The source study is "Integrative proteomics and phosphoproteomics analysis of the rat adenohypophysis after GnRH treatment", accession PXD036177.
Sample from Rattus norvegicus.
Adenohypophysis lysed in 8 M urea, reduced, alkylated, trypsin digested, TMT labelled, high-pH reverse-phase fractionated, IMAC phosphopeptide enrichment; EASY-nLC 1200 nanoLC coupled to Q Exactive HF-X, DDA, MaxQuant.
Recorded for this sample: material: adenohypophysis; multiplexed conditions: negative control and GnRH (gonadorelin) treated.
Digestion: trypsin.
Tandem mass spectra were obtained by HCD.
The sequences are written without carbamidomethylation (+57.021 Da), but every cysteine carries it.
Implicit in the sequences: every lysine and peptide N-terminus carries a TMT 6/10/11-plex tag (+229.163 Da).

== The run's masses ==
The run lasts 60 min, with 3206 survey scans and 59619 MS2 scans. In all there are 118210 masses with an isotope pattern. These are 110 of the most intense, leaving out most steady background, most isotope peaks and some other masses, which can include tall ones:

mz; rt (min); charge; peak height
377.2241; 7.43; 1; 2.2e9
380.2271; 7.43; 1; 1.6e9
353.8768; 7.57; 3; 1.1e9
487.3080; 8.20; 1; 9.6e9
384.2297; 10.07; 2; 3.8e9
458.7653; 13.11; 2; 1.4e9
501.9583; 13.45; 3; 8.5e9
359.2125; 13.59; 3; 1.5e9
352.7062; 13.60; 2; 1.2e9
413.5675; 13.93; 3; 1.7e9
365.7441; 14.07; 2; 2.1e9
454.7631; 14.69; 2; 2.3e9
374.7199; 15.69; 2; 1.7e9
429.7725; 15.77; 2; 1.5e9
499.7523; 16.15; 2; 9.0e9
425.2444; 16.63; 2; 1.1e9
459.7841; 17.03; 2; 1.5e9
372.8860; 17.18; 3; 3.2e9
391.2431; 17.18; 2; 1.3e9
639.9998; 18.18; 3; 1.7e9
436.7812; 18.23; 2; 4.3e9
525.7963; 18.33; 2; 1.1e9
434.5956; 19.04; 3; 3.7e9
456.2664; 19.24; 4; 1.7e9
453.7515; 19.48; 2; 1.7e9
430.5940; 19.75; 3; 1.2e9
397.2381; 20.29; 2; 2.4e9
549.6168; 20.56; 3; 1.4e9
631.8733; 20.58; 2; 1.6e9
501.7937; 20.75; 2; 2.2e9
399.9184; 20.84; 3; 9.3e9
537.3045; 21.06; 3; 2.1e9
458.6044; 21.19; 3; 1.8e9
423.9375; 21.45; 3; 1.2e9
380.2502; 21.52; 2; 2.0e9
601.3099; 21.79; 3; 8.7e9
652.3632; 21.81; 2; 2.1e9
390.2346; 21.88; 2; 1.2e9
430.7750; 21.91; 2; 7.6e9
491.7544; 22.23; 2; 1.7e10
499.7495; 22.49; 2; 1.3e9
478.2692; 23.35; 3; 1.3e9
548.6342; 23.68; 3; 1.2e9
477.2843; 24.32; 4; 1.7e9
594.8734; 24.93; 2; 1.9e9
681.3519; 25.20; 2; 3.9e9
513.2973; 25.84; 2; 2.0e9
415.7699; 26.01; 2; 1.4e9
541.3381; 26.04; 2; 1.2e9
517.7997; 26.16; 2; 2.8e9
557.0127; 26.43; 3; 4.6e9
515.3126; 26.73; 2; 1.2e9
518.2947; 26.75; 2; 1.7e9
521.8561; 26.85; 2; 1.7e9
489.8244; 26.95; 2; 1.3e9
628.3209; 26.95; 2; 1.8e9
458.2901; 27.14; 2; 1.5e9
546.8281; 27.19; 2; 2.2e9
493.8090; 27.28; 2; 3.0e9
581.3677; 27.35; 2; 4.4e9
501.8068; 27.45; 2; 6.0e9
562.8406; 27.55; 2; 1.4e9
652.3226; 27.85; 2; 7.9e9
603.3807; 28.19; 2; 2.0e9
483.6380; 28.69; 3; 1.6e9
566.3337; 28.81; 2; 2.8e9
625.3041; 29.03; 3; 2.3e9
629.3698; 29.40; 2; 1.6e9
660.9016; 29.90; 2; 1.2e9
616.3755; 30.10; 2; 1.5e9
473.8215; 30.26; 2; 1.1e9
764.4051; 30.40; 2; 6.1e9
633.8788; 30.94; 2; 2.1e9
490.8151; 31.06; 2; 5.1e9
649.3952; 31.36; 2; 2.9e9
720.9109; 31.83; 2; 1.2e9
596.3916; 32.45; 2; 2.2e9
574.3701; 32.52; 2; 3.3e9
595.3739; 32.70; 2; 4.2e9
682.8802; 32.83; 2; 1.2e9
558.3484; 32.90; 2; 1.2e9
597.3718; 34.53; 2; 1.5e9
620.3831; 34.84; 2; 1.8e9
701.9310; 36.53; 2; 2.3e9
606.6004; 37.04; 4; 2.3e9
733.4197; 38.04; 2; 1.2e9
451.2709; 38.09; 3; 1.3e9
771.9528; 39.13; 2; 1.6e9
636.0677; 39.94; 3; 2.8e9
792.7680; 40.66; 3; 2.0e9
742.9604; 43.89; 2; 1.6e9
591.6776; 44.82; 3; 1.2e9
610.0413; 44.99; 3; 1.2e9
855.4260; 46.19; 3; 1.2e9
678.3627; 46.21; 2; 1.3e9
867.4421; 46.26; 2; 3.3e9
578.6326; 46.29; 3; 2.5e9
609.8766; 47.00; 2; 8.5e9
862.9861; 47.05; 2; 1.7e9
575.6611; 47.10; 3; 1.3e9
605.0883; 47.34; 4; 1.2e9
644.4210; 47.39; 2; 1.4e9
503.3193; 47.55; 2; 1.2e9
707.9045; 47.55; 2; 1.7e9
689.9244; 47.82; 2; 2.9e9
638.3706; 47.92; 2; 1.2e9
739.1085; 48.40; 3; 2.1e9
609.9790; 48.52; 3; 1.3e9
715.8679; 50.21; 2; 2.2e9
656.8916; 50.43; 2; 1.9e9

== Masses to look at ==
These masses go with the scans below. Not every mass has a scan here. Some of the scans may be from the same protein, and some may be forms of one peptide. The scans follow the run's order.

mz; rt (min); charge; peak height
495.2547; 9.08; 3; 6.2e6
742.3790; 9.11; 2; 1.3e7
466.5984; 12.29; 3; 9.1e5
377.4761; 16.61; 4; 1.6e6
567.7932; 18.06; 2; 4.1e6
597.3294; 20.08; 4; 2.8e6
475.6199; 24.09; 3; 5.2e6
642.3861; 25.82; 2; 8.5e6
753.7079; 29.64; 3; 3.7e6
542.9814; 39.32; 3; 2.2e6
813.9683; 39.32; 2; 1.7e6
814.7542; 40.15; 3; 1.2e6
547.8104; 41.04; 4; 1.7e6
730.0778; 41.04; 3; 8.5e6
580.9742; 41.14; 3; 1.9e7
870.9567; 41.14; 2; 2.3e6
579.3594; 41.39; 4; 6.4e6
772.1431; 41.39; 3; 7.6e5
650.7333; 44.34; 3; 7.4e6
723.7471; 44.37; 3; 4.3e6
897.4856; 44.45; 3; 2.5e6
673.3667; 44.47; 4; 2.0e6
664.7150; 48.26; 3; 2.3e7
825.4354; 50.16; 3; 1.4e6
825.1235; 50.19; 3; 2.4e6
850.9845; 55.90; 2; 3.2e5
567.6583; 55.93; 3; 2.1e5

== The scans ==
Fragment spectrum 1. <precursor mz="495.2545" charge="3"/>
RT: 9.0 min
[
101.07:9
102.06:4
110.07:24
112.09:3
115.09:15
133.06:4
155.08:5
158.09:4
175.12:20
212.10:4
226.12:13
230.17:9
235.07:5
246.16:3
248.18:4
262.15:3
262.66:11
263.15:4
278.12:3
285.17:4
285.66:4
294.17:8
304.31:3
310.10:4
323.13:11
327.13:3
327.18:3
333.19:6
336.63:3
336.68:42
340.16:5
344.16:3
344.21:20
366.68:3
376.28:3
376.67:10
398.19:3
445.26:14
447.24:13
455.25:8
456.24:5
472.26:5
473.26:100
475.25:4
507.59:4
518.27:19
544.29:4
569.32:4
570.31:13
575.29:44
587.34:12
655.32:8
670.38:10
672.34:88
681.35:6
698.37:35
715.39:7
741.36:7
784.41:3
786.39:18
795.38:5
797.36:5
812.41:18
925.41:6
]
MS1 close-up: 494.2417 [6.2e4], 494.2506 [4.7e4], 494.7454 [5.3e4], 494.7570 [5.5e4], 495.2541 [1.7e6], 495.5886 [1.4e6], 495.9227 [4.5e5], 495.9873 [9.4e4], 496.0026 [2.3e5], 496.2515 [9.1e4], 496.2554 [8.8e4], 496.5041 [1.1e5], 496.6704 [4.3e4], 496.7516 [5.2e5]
Labelled peaks: {"y1": 175.12, "y2": 246.16, "y3": 333.19, "y4": 447.24, "y5": 518.27, "y6": 575.29, "y7": 672.34, "y7(2+)": 336.68, "y8": 786.39, "b1": 344.21, "b2": 473.26, "b3": 570.31, "b4": 698.37, "b5": 812.41, "y1-NH3": 158.09, "y7-NH3": 655.32, "b2-H2O": 455.25, "b5-NH3": 795.38, "a2": 445.26, "a4": 670.38, "int PG": 155.08, "int NP": 212.10, "int PQ": 226.12, "int PQN": 340.16, "Q immonium": 101.07, "E immonium": 102.06, "R-NH3 immonium": 112.09, "whole tag": 230.17}
Candidate peptides:
* NEPQNPGANSAR, high, 99%
Protein: Ras-related protein Rab-5A (Rab5a, M0RC99)

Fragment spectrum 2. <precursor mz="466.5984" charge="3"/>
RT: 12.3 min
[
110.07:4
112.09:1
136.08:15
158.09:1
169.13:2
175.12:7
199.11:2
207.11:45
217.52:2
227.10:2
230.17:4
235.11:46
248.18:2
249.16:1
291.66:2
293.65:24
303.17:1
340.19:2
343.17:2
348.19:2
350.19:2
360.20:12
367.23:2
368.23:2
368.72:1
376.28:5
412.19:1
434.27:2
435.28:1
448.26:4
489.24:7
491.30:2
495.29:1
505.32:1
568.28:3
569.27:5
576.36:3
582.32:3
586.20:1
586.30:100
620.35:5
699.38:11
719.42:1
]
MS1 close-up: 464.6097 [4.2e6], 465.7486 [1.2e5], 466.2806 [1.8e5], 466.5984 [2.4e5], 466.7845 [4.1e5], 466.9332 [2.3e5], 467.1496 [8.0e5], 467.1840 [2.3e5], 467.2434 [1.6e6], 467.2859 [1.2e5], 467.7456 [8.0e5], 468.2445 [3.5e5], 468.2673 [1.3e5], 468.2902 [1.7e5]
Labelled peaks: {"y1": 376.28, "y2": 491.30, "y3": 620.35, "y4": 719.42, "b1": 367.23, "b2": 495.29, "b3": 582.32, "b3(2+)": 291.66, "b4(2+)": 340.19, "H immonium": 110.07, "whole tag": 230.17}
Candidate peptides:
* HQSPVEDK, fairly high, 90%
Protein: Microtubule-associated protein 1A (Map1a, P34926)

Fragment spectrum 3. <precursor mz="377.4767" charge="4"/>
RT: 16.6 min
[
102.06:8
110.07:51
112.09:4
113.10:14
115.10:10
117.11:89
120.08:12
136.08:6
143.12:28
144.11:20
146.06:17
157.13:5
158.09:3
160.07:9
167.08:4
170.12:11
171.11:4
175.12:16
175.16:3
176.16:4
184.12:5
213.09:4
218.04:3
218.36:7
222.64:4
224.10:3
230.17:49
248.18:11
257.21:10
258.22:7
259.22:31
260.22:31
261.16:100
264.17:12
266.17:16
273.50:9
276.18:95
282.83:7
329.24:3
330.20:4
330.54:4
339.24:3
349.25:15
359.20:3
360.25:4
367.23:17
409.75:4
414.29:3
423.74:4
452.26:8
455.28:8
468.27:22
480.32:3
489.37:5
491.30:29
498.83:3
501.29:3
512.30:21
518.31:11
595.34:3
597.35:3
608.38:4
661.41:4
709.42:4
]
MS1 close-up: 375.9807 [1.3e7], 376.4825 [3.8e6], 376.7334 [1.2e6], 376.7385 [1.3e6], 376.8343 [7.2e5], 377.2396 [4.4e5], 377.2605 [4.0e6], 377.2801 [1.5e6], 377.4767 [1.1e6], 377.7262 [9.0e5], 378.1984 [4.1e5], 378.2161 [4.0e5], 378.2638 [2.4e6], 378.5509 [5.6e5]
Labelled peaks: {"y2": 491.30, "y4": 661.41, "b1": 367.23, "b1(2+)": 184.12, "b2": 480.32, "b3": 608.38, "b4": 709.42, "b5(2+)": 423.74, "b5(3+)": 282.83, "b6(2+)": 452.26, "a1": 339.24, "H immonium": 110.07, "whole tag": 230.17}
Candidate peptides:
* HLQTHGIDK, high, 99%
Protein: Calmodulin-like protein 4 (Calml4, F7F9Q8)

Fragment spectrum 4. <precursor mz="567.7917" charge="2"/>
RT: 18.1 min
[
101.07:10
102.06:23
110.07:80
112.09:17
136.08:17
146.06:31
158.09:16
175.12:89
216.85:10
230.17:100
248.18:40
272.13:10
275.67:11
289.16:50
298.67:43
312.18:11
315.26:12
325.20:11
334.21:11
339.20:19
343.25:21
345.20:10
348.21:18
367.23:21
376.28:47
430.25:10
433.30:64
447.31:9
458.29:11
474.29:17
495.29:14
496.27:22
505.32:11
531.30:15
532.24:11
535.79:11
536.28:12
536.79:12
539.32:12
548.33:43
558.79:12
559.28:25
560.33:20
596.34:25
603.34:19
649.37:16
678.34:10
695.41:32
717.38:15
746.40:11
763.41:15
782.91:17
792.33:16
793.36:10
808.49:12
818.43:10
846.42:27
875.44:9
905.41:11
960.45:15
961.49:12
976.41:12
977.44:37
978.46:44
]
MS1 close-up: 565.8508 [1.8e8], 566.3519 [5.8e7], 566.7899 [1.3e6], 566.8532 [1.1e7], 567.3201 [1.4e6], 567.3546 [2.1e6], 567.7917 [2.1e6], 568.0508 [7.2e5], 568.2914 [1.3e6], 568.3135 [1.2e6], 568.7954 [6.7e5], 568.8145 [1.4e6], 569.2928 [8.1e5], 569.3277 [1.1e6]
Labelled peaks: {"y1": 175.12, "y2": 289.16, "y4": 532.24, "y6": 792.33, "b1": 343.25, "b2": 474.29, "b3": 603.34, "b4": 717.38, "b5": 846.42, "b6": 960.45, "y1-NH3": 158.09, "y2-NH3": 272.13, "a1": 315.26, "p-H2O(2+)": 558.79, "p-NH3(2+)": 559.28, "E immonium": 102.06, "R-NH3 immonium": 112.09, "whole tag": 230.17}
Candidate peptides:
* LMENENR, high, 99%
Protein: FAT atypical cadherin 1 (Fat1, A0A8I6AQL3)

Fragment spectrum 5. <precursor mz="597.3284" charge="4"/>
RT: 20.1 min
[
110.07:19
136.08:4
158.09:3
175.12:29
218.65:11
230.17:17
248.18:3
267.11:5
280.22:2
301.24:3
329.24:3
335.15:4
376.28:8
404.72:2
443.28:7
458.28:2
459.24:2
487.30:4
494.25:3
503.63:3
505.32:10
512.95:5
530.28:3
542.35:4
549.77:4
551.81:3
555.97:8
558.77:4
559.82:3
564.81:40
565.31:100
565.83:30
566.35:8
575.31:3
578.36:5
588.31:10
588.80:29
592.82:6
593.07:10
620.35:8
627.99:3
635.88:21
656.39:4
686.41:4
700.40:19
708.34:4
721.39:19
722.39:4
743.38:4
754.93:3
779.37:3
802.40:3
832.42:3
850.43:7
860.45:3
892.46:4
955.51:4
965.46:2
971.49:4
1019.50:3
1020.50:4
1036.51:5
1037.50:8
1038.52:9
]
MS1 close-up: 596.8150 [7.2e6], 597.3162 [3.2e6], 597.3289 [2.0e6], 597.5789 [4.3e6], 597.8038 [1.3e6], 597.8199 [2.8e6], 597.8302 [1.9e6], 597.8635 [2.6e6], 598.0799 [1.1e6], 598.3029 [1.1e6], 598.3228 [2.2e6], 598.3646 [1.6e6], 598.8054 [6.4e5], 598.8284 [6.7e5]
Labelled peaks: {"y1": 376.28, "y2": 505.32, "y3": 620.35, "y4": 721.39, "y5": 850.43, "y6(2+)": 494.25, "y7(2+)": 558.77, "y9(3+)": 530.28, "b3": 443.28, "b4": 542.35, "b5": 656.39, "b8(2+)": 578.36, "b9(2+)": 635.88, "b10(2+)": 700.40, "b11(3+)": 512.95, "b12(3+)": 555.97, "b14(3+)": 627.99, "y2-H2O": 487.30, "y5-H2O": 832.42, "y7-H2O(2+)": 549.77, "p-H2O(4+)": 592.82, "p-NH3(4+)": 593.07, "H immonium": 110.07, "whole tag": 230.17}
Candidate peptides:
* GGVVNAAKDEHETDEK, high, 99%
Protein: U2 snRNP-associated SURP motif-containing protein (U2surp, A0A8I5ZXP5)

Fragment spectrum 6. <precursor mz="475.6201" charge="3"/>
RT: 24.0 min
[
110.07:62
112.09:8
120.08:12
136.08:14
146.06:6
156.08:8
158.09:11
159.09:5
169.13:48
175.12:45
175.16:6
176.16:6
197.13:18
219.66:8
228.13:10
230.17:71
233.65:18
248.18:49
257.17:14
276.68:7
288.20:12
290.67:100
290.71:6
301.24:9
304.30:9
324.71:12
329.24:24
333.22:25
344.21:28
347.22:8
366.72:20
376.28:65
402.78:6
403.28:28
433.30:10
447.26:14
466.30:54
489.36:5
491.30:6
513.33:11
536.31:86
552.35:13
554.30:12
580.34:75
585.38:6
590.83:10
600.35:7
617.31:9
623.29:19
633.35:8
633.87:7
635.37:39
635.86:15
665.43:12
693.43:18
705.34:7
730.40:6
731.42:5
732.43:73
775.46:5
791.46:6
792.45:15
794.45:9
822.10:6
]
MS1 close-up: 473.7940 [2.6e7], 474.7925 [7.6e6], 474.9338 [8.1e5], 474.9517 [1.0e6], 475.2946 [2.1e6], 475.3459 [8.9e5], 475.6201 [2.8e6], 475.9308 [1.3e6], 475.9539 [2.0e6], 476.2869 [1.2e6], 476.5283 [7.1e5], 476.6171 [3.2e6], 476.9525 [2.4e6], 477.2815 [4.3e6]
Labelled peaks: {"y1": 376.28, "y2": 536.31, "y3": 635.37, "y4": 732.43, "y4(2+)": 366.72, "b1": 329.24, "b2": 466.30, "b2(2+)": 233.65, "b3": 580.34, "b3(2+)": 290.67, "b4": 693.43, "b4(2+)": 347.22, "a1": 301.24, "a3": 552.35, "a4": 665.43, "int PV-CO": 169.13, "int PV": 197.13, "H immonium": 110.07, "whole tag": 230.17}
Candidate peptides:
* VHNIPVCK, high, 99%
Protein: cGMP-specific 3',5'-cyclic phosphodiesterase (Pde5a, O54735)

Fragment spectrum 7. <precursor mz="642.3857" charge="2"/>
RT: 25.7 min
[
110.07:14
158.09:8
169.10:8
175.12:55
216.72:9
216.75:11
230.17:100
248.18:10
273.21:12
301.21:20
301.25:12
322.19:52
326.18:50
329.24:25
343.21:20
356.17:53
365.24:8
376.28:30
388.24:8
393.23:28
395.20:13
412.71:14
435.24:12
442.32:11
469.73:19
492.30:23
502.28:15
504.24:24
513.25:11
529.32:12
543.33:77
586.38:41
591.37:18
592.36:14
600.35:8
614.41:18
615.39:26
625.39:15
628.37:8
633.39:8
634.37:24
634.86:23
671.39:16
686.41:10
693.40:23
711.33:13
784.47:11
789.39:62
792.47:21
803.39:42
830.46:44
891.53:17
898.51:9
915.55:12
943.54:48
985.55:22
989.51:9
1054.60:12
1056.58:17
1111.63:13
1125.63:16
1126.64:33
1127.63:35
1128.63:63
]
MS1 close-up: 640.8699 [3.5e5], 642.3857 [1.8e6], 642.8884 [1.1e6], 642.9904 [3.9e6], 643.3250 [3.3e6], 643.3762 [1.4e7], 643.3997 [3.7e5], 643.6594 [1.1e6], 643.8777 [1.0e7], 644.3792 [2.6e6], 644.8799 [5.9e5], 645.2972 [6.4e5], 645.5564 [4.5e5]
Labelled peaks: {"y1": 376.28, "y3": 592.36, "y4": 693.40, "y5": 792.47, "y6": 891.53, "b1": 393.23, "b2": 492.30, "b3": 591.37, "a1": 365.24, "whole tag": 230.17}
Candidate peptides:
* YVVTSEK, fairly high, 90%
Protein: Microtubule-associated protein 1A (Map1a, P34926)

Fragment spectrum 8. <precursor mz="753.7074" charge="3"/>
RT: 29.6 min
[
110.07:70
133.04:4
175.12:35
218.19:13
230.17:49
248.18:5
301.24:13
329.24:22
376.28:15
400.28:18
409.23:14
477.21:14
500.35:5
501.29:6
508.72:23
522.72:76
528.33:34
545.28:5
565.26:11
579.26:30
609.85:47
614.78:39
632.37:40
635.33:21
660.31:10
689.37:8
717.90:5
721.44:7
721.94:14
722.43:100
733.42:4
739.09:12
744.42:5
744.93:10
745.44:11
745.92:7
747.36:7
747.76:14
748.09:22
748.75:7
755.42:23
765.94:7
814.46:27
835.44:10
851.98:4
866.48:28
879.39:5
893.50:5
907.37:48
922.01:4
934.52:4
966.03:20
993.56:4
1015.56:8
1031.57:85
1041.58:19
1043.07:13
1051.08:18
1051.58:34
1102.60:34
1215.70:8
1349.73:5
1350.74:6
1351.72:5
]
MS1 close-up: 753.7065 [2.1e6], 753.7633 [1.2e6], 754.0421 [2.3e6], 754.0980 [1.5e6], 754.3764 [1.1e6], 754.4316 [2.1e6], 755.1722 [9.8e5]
Labelled peaks: {"y1": 175.12, "y3": 409.23, "y5": 635.33, "y7": 835.44, "y8": 934.52, "y9": 1031.57, "y10": 1102.60, "y11": 1215.70, "b3": 545.28, "b4": 660.31, "b6": 907.37, "b7(2+)": 522.72, "b8(2+)": 579.26, "b9(2+)": 614.78, "H immonium": 110.07, "C(cam) immonium": 133.04, "whole tag": 230.17}
Candidate peptides:
* AEDDSCHLAPVSIPEPHR, high, 99%
Protein: Microtubule-associated protein 1A (Map1a, P34926)

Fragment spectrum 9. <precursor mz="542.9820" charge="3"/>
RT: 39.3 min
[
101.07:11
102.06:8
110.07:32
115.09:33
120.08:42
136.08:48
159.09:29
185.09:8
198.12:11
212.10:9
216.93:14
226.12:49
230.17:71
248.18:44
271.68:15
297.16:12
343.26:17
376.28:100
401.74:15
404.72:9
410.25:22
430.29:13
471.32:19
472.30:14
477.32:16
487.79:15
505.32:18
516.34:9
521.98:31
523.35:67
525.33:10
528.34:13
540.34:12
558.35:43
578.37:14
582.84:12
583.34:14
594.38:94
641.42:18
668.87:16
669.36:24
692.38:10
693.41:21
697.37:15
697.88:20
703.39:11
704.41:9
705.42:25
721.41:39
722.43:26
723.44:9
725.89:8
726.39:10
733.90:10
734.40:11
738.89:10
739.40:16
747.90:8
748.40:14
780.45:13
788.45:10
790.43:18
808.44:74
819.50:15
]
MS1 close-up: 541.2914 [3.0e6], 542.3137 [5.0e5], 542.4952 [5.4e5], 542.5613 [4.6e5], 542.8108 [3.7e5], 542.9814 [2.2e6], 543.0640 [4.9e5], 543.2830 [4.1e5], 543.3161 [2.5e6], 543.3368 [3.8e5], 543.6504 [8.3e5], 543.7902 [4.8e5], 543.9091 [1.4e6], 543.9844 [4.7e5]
Labelled peaks: {"y1": 376.28, "y2": 523.35, "y3": 594.38, "y5": 819.50, "y5(2+)": 410.25, "b1": 343.26, "b2": 471.32, "b3": 558.35, "b4": 721.41, "b5": 808.44, "y4-NH3": 705.42, "y5-NH3(2+)": 401.74, "b3-H2O": 540.34, "b4-H2O": 703.39, "b5-H2O": 790.43, "a4": 693.41, "a5": 780.45, "int SP": 185.09, "int PQ-CO": 198.12, "int PQ": 226.12, "int PQA": 297.16, "Q immonium": 101.07, "F immonium": 120.08, "Y immonium": 136.08, "whole tag": 230.17}
Candidate peptides:
* IQSYSPQAFK, high, 99%
Protein: non-specific serine/threonine protein kinase (Lats1, F1M2K4)

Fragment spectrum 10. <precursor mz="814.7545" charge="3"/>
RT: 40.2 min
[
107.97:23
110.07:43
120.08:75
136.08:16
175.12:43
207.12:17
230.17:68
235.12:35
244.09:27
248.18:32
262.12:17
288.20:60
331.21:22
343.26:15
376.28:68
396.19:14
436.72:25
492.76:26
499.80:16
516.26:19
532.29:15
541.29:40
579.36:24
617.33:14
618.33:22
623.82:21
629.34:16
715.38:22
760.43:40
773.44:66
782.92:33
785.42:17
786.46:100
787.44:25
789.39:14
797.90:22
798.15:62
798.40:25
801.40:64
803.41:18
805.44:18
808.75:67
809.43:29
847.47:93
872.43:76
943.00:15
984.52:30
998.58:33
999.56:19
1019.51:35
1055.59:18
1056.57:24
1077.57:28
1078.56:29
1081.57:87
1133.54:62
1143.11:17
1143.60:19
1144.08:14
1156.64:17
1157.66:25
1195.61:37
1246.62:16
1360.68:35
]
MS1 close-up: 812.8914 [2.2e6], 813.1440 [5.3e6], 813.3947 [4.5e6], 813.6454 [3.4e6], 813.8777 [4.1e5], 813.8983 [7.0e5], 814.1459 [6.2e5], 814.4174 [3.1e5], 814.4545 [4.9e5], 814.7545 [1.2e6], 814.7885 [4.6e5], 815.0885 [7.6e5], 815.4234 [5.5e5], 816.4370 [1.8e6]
Labelled peaks: {"y1": 175.12, "y7": 760.43, "y8": 847.47, "y9": 984.52, "y9(2+)": 492.76, "y10": 1081.57, "y10(2+)": 541.29, "y11": 1195.61, "y14(2+)": 785.42, "b3": 516.26, "b4": 629.34, "b6": 801.40, "b7": 872.43, "b8": 1019.51, "b9": 1133.54, "b10": 1246.62, "b11": 1360.68, "b13(2+)": 797.90, "y10-H2O(2+)": 532.29, "b13-NH3(2+)": 789.39, "p-NH3(3+)": 808.75, "int PH-CO": 207.12, "int PH": 235.12, "int GDA": 244.09, "int FN": 262.12, "H immonium": 110.07, "F immonium": 120.08, "whole tag": 230.17, "b13(2+) 13C": 798.40}
Candidate peptides:
* DGNIGDAFNINPHSGSIVTQR with an M+1 precursor, high, 99%
Protein: FAT atypical cadherin 1 (Fat1, A0A8I6AQL3)

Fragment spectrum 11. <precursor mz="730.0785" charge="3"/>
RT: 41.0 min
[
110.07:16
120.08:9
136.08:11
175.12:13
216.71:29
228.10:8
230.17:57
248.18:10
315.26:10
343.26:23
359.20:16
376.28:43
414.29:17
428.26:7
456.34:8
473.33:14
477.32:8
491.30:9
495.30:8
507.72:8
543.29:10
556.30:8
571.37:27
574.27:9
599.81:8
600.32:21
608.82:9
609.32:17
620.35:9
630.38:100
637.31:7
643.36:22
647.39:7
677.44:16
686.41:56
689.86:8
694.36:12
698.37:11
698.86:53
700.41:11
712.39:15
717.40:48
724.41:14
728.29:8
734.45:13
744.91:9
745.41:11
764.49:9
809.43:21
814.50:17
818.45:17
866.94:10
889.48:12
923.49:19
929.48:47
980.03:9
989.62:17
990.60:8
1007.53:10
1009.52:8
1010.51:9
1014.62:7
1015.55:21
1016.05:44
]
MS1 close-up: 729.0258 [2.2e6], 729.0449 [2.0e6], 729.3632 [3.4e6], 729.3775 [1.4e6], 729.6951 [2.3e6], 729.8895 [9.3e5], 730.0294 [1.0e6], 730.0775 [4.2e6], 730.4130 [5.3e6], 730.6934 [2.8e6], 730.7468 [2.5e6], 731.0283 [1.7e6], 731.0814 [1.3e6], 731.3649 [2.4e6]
Labelled peaks: {"y1": 376.28, "y4": 764.49, "y6(2+)": 495.30, "y8(2+)": 630.38, "y10(2+)": 744.91, "y11(2+)": 809.43, "y12(2+)": 866.94, "y13(2+)": 923.49, "b1": 343.26, "b2": 456.34, "b3": 571.37, "b4": 700.41, "b6": 929.48, "b8(2+)": 600.32, "a1": 315.26, "p-NH3(3+)": 724.41, "F immonium": 120.08, "whole tag": 230.17, "y10(2+) 13C": 745.41}
Candidate peptides:
* ILDENDNRPQFLQK, high, 99%
Protein: FAT atypical cadherin 1 (Fat1, A0A8I6AQL3)

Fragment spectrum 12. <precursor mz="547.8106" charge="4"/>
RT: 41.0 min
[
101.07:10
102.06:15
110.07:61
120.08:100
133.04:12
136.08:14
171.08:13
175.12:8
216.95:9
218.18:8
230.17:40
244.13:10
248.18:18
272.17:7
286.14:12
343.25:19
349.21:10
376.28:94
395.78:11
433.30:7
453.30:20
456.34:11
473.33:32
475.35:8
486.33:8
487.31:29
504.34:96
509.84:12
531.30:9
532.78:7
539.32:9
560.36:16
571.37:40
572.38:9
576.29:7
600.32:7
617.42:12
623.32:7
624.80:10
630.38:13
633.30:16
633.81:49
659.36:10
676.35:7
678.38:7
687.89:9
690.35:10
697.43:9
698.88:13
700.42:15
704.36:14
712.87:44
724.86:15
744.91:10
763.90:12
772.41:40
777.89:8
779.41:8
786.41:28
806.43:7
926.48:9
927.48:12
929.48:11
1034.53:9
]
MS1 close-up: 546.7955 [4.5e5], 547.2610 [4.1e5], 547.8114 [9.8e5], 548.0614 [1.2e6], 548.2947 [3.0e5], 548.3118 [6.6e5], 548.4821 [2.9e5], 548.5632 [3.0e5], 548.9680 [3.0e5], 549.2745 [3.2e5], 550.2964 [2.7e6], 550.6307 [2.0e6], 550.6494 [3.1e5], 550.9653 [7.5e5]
Same neutral mass as scan 11, in a different charge state and at about the same time. The peaks in common include scan 11's b2, b3, b4, b6, b8(2+), y1, y8(2+) and y10(2+).
Labelled peaks: {"y1": 376.28, "y2": 504.34, "y3": 617.42, "y8(2+)": 630.38, "y9(2+)": 687.89, "y10(2+)": 744.91, "b1": 343.25, "b2": 456.34, "b3": 571.37, "b4": 700.42, "b6": 929.48, "b8(2+)": 600.32, "b10(2+)": 712.87, "b11(2+)": 786.41, "y2-H2O": 486.33, "y2-NH3": 487.31, "b10-NH3(2+)": 704.36, "b11-NH3(2+)": 777.89, "Q immonium": 101.07, "E immonium": 102.06, "F immonium": 120.08, "whole tag": 230.17}
Candidate peptides:
* ILDENDNRPQFLQK, high, 99%
Protein: FAT atypical cadherin 1 (Fat1, A0A8I6AQL3)

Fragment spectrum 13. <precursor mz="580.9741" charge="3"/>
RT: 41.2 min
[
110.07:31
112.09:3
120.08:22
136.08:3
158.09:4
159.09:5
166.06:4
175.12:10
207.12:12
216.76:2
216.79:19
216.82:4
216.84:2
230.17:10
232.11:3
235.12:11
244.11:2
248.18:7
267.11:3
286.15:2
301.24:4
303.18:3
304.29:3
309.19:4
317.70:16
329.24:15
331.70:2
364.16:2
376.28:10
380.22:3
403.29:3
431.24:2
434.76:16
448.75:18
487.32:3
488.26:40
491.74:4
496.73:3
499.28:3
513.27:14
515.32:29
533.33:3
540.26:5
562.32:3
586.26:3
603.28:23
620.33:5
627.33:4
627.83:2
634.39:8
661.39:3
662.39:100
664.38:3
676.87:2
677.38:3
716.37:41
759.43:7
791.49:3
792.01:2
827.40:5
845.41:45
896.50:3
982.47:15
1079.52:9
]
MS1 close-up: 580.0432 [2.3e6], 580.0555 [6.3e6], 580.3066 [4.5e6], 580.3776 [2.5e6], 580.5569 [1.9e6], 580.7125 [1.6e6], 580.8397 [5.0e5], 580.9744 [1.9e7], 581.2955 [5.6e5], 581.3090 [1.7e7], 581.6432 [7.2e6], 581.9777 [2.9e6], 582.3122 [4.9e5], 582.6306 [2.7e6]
Labelled peaks: {"y1": 175.12, "y3": 303.18, "y4": 431.24, "y5": 488.26, "y6": 603.28, "y7": 716.37, "y8": 845.41, "y9": 982.47, "y9(2+)": 491.74, "y10": 1079.52, "y10(2+)": 540.26, "b1": 329.24, "b2": 515.32, "b3": 662.39, "b4": 759.43, "b5": 896.50, "b5(2+)": 448.75, "b6(2+)": 513.27, "b8(2+)": 627.33, "y1-NH3": 158.09, "y3-NH3": 286.15, "y6-NH3": 586.26, "y8-H2O": 827.40, "a1": 301.24, "a2": 487.32, "a3": 634.39, "int PH-CO": 207.12, "int PH": 235.12, "int HE": 267.11, "int PHE": 364.16, "H immonium": 110.07, "R-NH3 immonium": 112.09, "F immonium": 120.08, "W immonium": 159.09, "whole tag": 230.17}
Candidate peptides:
* VWFPHELDGQGAR, high, 99%
Protein: Microtubule-associated protein 1A (Map1a, P34926)

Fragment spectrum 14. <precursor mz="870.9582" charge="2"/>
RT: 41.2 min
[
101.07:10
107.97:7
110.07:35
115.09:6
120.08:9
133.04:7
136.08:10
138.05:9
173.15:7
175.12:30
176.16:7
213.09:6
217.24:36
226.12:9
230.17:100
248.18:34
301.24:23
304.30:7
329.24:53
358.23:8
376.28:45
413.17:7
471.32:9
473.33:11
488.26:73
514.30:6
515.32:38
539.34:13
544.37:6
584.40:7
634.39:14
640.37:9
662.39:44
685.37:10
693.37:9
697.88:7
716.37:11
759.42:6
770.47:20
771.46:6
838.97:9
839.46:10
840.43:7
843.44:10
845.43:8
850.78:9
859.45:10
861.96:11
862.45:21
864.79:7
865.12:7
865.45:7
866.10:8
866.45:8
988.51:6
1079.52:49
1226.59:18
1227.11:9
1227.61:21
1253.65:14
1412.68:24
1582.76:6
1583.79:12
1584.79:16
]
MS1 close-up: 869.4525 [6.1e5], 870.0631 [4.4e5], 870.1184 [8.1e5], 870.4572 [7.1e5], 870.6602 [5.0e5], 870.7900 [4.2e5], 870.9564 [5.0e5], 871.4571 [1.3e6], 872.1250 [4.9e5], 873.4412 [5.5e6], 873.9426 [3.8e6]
Same neutral mass as scan 13, in a different charge state and at about the same time. The peaks in common include scan 13's b1, b2, b3, y1, y5, y7 and y10.
Labelled peaks: {"y1": 175.12, "y5": 488.26, "y7": 716.37, "y10": 1079.52, "y11": 1226.59, "y12": 1412.68, "b1": 329.24, "b2": 515.32, "b3": 662.39, "b8": 1253.65, "a1": 301.24, "a3": 634.39, "p-H2O(2+)": 861.96, "Q immonium": 101.07, "H immonium": 110.07, "F immonium": 120.08, "whole tag": 230.17}
Candidate peptides:
* VWFPHELDGQGAR, high, 99%
Protein: Microtubule-associated protein 1A (Map1a, P34926)

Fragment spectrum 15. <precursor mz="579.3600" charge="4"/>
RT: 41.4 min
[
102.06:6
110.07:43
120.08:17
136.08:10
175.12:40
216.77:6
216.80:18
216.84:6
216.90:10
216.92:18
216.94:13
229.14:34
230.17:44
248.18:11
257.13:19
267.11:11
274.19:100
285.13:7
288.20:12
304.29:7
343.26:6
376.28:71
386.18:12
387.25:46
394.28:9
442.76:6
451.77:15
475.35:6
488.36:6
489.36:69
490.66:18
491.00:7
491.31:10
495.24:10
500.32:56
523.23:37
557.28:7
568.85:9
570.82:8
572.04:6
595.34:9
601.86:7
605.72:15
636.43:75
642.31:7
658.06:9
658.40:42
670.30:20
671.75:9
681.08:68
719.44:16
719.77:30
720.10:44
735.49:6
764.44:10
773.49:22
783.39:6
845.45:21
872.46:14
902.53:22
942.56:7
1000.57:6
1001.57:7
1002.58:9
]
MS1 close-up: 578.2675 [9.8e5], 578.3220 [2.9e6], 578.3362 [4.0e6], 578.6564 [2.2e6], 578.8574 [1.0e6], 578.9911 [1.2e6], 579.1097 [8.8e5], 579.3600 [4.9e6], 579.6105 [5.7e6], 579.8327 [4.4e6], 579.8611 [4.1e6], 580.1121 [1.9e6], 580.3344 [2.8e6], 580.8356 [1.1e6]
Labelled peaks: {"y1": 175.12, "y2": 274.19, "y7": 845.45, "y8(2+)": 601.86, "y9(2+)": 658.40, "y11(2+)": 764.44, "y13(3+)": 658.06, "b1": 343.26, "b3(2+)": 394.28, "b5(2+)": 500.32, "b7(2+)": 735.49, "b7(3+)": 490.66, "b9(3+)": 572.04, "b10(3+)": 605.72, "b12(3+)": 681.08, "b5-H2O(2+)": 491.31, "E immonium": 102.06, "F immonium": 120.08, "whole tag": 230.17}
Candidate peptides:
* LSKPDLKPFTPEVR, high, 99%
Protein: Microtubule-associated protein 1A (Map1a, P34926)

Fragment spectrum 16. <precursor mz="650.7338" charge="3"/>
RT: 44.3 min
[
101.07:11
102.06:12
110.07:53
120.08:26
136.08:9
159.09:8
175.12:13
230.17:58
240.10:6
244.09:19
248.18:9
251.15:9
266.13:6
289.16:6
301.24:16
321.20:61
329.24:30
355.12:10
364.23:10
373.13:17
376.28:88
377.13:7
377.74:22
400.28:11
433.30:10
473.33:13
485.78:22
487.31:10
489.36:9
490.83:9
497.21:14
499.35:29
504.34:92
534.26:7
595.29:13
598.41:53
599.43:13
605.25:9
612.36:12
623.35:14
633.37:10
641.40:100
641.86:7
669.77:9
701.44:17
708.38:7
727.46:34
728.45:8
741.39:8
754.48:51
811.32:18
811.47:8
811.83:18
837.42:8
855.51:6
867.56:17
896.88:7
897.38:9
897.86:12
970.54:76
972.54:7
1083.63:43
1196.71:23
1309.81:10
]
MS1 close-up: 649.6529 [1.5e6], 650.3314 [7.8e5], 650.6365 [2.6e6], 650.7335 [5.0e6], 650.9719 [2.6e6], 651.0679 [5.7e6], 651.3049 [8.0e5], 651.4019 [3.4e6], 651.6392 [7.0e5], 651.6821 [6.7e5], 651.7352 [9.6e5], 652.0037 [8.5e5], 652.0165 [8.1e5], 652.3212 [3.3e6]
Labelled peaks: {"y1": 376.28, "y2": 504.34, "y3": 641.40, "y3(2+)": 321.20, "y4": 754.48, "y4(2+)": 377.74, "y5": 867.56, "y6(2+)": 490.83, "b1": 329.24, "b2": 400.28, "b3": 499.35, "b4": 598.41, "b5": 727.46, "b6": 855.51, "b7": 970.54, "b8": 1083.63, "b9": 1196.71, "b10": 1309.81, "y2-NH3": 487.31, "a1": 301.24, "int QD": 244.09, "int IH": 251.15, "int HQ": 266.13, "int EQD-H2O": 355.12, "int IIH": 364.23, "int EQD": 373.13, "Q immonium": 101.07, "E immonium": 102.06, "H immonium": 110.07, "whole tag": 230.17}
Candidate peptides:
* VAVVEQDLIIHQK, high, 99%
Protein: Microtubule-associated protein 1A (Map1a, P34926)

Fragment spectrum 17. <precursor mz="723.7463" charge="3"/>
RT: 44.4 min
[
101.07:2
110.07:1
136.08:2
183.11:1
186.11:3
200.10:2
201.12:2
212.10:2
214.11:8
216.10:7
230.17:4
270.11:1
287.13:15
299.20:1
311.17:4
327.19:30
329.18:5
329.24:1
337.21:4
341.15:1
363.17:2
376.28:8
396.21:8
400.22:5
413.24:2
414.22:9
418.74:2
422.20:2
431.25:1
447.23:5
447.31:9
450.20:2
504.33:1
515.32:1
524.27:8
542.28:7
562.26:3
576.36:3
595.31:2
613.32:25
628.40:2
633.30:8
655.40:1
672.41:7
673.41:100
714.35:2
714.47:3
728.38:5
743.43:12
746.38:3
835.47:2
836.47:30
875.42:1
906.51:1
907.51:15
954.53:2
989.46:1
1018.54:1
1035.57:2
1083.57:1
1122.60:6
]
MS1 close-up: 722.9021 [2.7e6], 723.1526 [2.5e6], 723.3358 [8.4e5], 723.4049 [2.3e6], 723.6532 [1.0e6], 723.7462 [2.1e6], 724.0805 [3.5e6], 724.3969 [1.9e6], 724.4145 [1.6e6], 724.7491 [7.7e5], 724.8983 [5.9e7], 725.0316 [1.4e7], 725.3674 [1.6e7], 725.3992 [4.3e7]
Labelled peaks: {"y1": 376.28, "y2": 504.33, "y4": 714.47, "b8(2+)": 728.38, "Q immonium": 101.07, "whole tag": 230.17}
Candidate peptides:
* KNEFSFEDPLQK, fairly high, 90%
Protein: cGMP-specific 3',5'-cyclic phosphodiesterase (Pde5a, O54735)

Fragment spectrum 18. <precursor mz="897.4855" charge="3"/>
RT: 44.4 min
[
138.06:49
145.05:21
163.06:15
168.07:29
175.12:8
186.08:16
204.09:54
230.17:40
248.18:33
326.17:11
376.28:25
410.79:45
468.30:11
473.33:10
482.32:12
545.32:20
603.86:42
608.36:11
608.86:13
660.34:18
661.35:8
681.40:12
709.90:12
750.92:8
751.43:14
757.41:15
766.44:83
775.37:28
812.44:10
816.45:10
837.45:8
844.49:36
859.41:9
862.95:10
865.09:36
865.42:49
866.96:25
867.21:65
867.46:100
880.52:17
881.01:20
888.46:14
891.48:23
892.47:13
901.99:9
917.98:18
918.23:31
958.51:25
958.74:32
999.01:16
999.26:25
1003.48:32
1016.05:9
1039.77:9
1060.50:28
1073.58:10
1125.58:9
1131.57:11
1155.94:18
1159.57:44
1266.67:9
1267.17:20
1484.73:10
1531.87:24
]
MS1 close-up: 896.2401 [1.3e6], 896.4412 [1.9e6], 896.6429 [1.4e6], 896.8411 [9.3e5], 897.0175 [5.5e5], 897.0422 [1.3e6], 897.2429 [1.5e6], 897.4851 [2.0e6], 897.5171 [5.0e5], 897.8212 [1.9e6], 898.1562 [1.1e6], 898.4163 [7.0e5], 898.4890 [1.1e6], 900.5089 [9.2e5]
Labelled peaks: {"y1": 376.28, "y3(2+)": 410.79, "y4(2+)": 468.30, "y7(2+)": 603.86, "y10": 1531.87, "y10(2+)": 766.44, "y12(2+)": 844.49, "y13(2+)": 901.99, "y15(2+)": 1016.05, "y16(2+)": 1073.58, "b3": 545.32, "b4": 660.34, "b5": 775.37, "b6": 888.46, "b7": 1003.48, "b8": 1060.50, "b9": 1159.57, "b12": 1484.73, "a9": 1131.57, "p-H2O(3+)": 891.48, "int PLD": 326.17, "whole tag": 230.17}
Candidate peptides:
* SLDDDLDGVPLDAAEDSKK, high, 99%
Protein: U2 snRNP-associated SURP motif-containing protein (U2surp, A0A8I5ZXP5)

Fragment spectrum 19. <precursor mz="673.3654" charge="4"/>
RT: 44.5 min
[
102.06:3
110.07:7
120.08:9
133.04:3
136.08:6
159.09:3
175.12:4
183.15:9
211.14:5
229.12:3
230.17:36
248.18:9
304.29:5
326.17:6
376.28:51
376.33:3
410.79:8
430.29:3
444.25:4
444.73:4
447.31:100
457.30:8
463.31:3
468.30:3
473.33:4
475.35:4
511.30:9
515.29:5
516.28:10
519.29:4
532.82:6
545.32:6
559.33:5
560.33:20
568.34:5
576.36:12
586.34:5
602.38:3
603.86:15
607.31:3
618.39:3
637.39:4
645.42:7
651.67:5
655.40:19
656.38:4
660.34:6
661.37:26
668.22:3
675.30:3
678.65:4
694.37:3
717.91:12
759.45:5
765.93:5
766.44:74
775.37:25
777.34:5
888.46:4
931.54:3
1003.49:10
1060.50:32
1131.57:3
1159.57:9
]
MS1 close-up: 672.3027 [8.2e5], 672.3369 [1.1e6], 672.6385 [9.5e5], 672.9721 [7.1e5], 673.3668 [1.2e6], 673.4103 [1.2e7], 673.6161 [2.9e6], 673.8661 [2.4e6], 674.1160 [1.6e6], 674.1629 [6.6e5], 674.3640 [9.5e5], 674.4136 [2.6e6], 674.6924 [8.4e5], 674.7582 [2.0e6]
The same neutral mass as scan 18, at another charge and at about the same time. The peaks in common include that scan's b7, b8, b9, y1, y3(2+), y4(2+), y7(2+) and y10(2+).
Labelled peaks: {"y1": 376.28, "y3(2+)": 410.79, "y4(2+)": 468.30, "y5(2+)": 532.82, "y6(2+)": 568.34, "y7(2+)": 603.86, "y8(2+)": 661.37, "y9(2+)": 717.91, "y10(2+)": 766.44, "y10(3+)": 511.30, "b2": 430.29, "b3": 545.32, "b4": 660.34, "b5": 775.37, "b6": 888.46, "b7": 1003.49, "b8": 1060.50, "b9": 1159.57, "y6-H2O(2+)": 559.33, "a9": 1131.57, "int PL-CO": 183.15, "int PL": 211.14, "int LD": 229.12, "int PLD": 326.17, "E immonium": 102.06, "whole tag": 230.17}
Candidate peptides:
* SLDDDLDGVPLDAAEDSKK, high, 99%
Protein: U2 snRNP-associated SURP motif-containing protein (U2surp, A0A8I5ZXP5)

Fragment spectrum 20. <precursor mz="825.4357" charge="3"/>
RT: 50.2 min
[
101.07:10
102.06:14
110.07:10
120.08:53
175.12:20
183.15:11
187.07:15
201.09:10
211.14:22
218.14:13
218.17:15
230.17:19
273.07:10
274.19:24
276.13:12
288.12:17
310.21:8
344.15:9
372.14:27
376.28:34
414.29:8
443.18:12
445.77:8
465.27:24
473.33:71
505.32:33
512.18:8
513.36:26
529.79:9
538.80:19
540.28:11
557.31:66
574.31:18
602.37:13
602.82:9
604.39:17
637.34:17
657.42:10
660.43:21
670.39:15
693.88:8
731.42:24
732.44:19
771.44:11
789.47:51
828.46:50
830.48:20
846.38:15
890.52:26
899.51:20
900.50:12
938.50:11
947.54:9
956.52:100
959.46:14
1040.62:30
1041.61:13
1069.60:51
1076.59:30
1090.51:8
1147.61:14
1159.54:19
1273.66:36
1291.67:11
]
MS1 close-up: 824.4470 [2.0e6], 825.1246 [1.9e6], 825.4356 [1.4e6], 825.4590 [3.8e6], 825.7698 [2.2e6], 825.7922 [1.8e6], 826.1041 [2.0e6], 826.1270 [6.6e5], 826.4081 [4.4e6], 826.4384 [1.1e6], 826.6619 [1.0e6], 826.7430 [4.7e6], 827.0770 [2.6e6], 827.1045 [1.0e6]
Labelled peaks: {"y1": 175.12, "y2": 274.19, "y5": 557.31, "y6": 670.39, "y7": 771.44, "y8": 828.46, "y9": 899.51, "y10": 956.52, "y11": 1069.60, "b2": 414.29, "b3": 513.36, "b4": 660.43, "b5": 789.47, "b6": 890.52, "b7": 947.54, "b8": 1076.59, "b9": 1147.61, "b11": 1291.67, "y5-NH3": 540.28, "y10-H2O": 938.50, "b11-H2O": 1273.66, "int LP-CO": 183.15, "int GE": 187.07, "int EA": 201.09, "int LP": 211.14, "int ETG": 288.12, "E immonium": 102.06, "F immonium": 120.08, "whole tag": 230.17}
Candidate peptides:
* AIVFETGEAGSNLGAGTLPGEVR, fairly high, 90%
Protein: Microtubule-associated protein 1A (Map1a, P34926)

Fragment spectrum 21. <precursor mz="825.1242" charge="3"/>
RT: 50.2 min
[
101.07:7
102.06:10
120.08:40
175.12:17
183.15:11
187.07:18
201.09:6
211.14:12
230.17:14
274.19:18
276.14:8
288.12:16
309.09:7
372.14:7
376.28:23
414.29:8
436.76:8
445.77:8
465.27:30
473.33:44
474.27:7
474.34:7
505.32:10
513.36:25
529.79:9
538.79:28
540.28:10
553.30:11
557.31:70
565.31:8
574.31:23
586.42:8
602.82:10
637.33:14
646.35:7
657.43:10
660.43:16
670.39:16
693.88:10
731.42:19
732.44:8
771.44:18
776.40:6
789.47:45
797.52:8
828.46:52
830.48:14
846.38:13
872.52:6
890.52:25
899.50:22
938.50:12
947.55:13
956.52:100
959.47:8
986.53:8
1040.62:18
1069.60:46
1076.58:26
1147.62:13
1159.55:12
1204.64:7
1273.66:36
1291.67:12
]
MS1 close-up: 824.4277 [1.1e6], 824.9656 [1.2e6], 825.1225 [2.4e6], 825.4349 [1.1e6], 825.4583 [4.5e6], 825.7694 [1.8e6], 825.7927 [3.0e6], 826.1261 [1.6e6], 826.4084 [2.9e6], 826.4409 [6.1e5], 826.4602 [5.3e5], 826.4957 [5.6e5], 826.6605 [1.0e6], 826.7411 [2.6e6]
Labelled peaks: {"y1": 175.12, "y2": 274.19, "y5": 557.31, "y6": 670.39, "y7": 771.44, "y8": 828.46, "y9": 899.50, "y10": 956.52, "y11": 1069.60, "b2": 414.29, "b3": 513.36, "b4": 660.43, "b5": 789.47, "b6": 890.52, "b7": 947.55, "b8": 1076.58, "b9": 1147.62, "b10": 1204.64, "b11": 1291.67, "y5-NH3": 540.28, "y10-H2O": 938.50, "b6-H2O": 872.52, "b11-H2O": 1273.66, "int LP-CO": 183.15, "int GE": 187.07, "int EA": 201.09, "int LP": 211.14, "int ETG": 288.12, "E immonium": 102.06, "F immonium": 120.08, "whole tag": 230.17}
Candidate peptides:
* AIVFETGEAGSILGAGTLPGEVR, high, 99%
Protein: a variant or close relative of Microtubule-associated protein 1A (Map1a, P34926)

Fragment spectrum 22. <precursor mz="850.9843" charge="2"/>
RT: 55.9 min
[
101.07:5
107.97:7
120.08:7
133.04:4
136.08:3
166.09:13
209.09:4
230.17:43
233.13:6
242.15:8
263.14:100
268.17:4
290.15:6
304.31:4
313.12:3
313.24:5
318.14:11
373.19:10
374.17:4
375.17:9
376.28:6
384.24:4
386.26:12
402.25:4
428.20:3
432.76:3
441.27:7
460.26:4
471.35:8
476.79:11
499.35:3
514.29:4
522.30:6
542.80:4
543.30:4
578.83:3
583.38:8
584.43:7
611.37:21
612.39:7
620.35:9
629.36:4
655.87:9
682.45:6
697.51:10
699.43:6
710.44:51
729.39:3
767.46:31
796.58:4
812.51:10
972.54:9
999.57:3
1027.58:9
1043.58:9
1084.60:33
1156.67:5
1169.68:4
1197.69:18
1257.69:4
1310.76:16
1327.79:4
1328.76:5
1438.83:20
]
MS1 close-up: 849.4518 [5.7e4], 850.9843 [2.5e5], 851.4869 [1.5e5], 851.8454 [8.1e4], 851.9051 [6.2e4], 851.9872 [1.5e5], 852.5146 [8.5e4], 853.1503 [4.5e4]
Labelled peaks: {"y1": 166.09, "y2": 263.14, "b4": 611.37, "b5": 710.44, "b6": 767.46, "b8": 1027.58, "b9": 1084.60, "b10": 1197.69, "b11": 1310.76, "b12": 1438.83, "y3-H2O": 373.19, "y3-NH3": 374.17, "a4": 583.38, "a5": 682.45, "int LQ": 242.15, "int GPY": 318.14, "int GPYG": 375.17, "Q immonium": 101.07, "F immonium": 120.08, "Y immonium": 136.08, "whole tag": 230.17}
Candidate peptides:
* GPNIVGPYGILQPF, high, 99%
Protein: NADH-ubiquinone oxidoreductase chain 1 (Mt-nd1, P03889)

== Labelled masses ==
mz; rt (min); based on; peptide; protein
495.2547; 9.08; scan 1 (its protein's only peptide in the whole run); NEPQNPGANSAR; Rab5a (rests on one peptide)
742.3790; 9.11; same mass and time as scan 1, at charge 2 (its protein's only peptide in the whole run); NEPQNPGANSAR; Rab5a (rests on one peptide)
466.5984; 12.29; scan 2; HQSPVEDK; Map1a
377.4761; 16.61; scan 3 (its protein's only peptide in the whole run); HLQTHGIDK; Calml4 (rests on one peptide)
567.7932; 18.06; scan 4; LMENENR; Fat1
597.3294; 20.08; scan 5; GGVVNAAKDEHETDEK; U2surp
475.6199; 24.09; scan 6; VHNIPVCK; Pde5a
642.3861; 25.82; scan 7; YVVTSEK; Map1a
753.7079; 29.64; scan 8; AEDDSCHLAPVSIPEPHR; Map1a
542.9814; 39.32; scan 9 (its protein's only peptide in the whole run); IQSYSPQAFK; Lats1 (rests on one peptide)
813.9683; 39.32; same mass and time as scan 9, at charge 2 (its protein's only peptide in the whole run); IQSYSPQAFK; Lats1 (rests on one peptide)
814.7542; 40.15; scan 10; DGNIGDAFNINPHSGSIVTQR with an M+1 precursor; Fat1
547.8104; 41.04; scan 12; ILDENDNRPQFLQK; Fat1
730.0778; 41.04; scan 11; ILDENDNRPQFLQK; Fat1
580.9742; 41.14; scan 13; VWFPHELDGQGAR; Map1a
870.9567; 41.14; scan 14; VWFPHELDGQGAR; Map1a
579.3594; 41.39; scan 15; LSKPDLKPFTPEVR; Map1a
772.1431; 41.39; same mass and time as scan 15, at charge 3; LSKPDLKPFTPEVR; Map1a
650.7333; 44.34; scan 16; VAVVEQDLIIHQK; Map1a
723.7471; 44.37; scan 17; KNEFSFEDPLQK; Pde5a
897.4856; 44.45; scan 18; SLDDDLDGVPLDAAEDSKK; U2surp
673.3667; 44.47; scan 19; SLDDDLDGVPLDAAEDSKK; U2surp
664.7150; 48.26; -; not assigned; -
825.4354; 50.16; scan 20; AIVFETGEAGSNLGAGTLPGEVR; Map1a
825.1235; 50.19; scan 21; AIVFETGEAGSILGAGTLPGEVR; a variant or close relative of Map1a
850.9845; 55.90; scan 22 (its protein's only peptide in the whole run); GPNIVGPYGILQPF; Mt-nd1 (rests on one peptide)
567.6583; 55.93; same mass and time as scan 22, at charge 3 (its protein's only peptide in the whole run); GPNIVGPYGILQPF; Mt-nd1 (rests on one peptide)

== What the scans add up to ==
- Scans 2, 7, 8, 13, 14, 15, 16, 20 and 21: 8 peptides of Microtubule-associated protein 1A (Map1a, P34926) or of its close relatives.
- Scans 4, 10, 11 and 12: 3 peptides of FAT atypical cadherin 1 (Fat1, A0A8I6AQL3). These scans cover residues 1236-1249, 1727-1747 and 3868-3874 of its 4644 residues.
- Scans 5, 18 and 19: 2 peptides of U2 snRNP-associated SURP motif-containing protein (U2surp, A0A8I5ZXP5). These scans cover residues 138-153 and 731-749 of its 1029 residues.
- Scans 6 and 17: 2 peptides of cGMP-specific 3',5'-cyclic phosphodiesterase (Pde5a, O54735). These scans cover residues 20-27 and 699-710 of its 833 residues.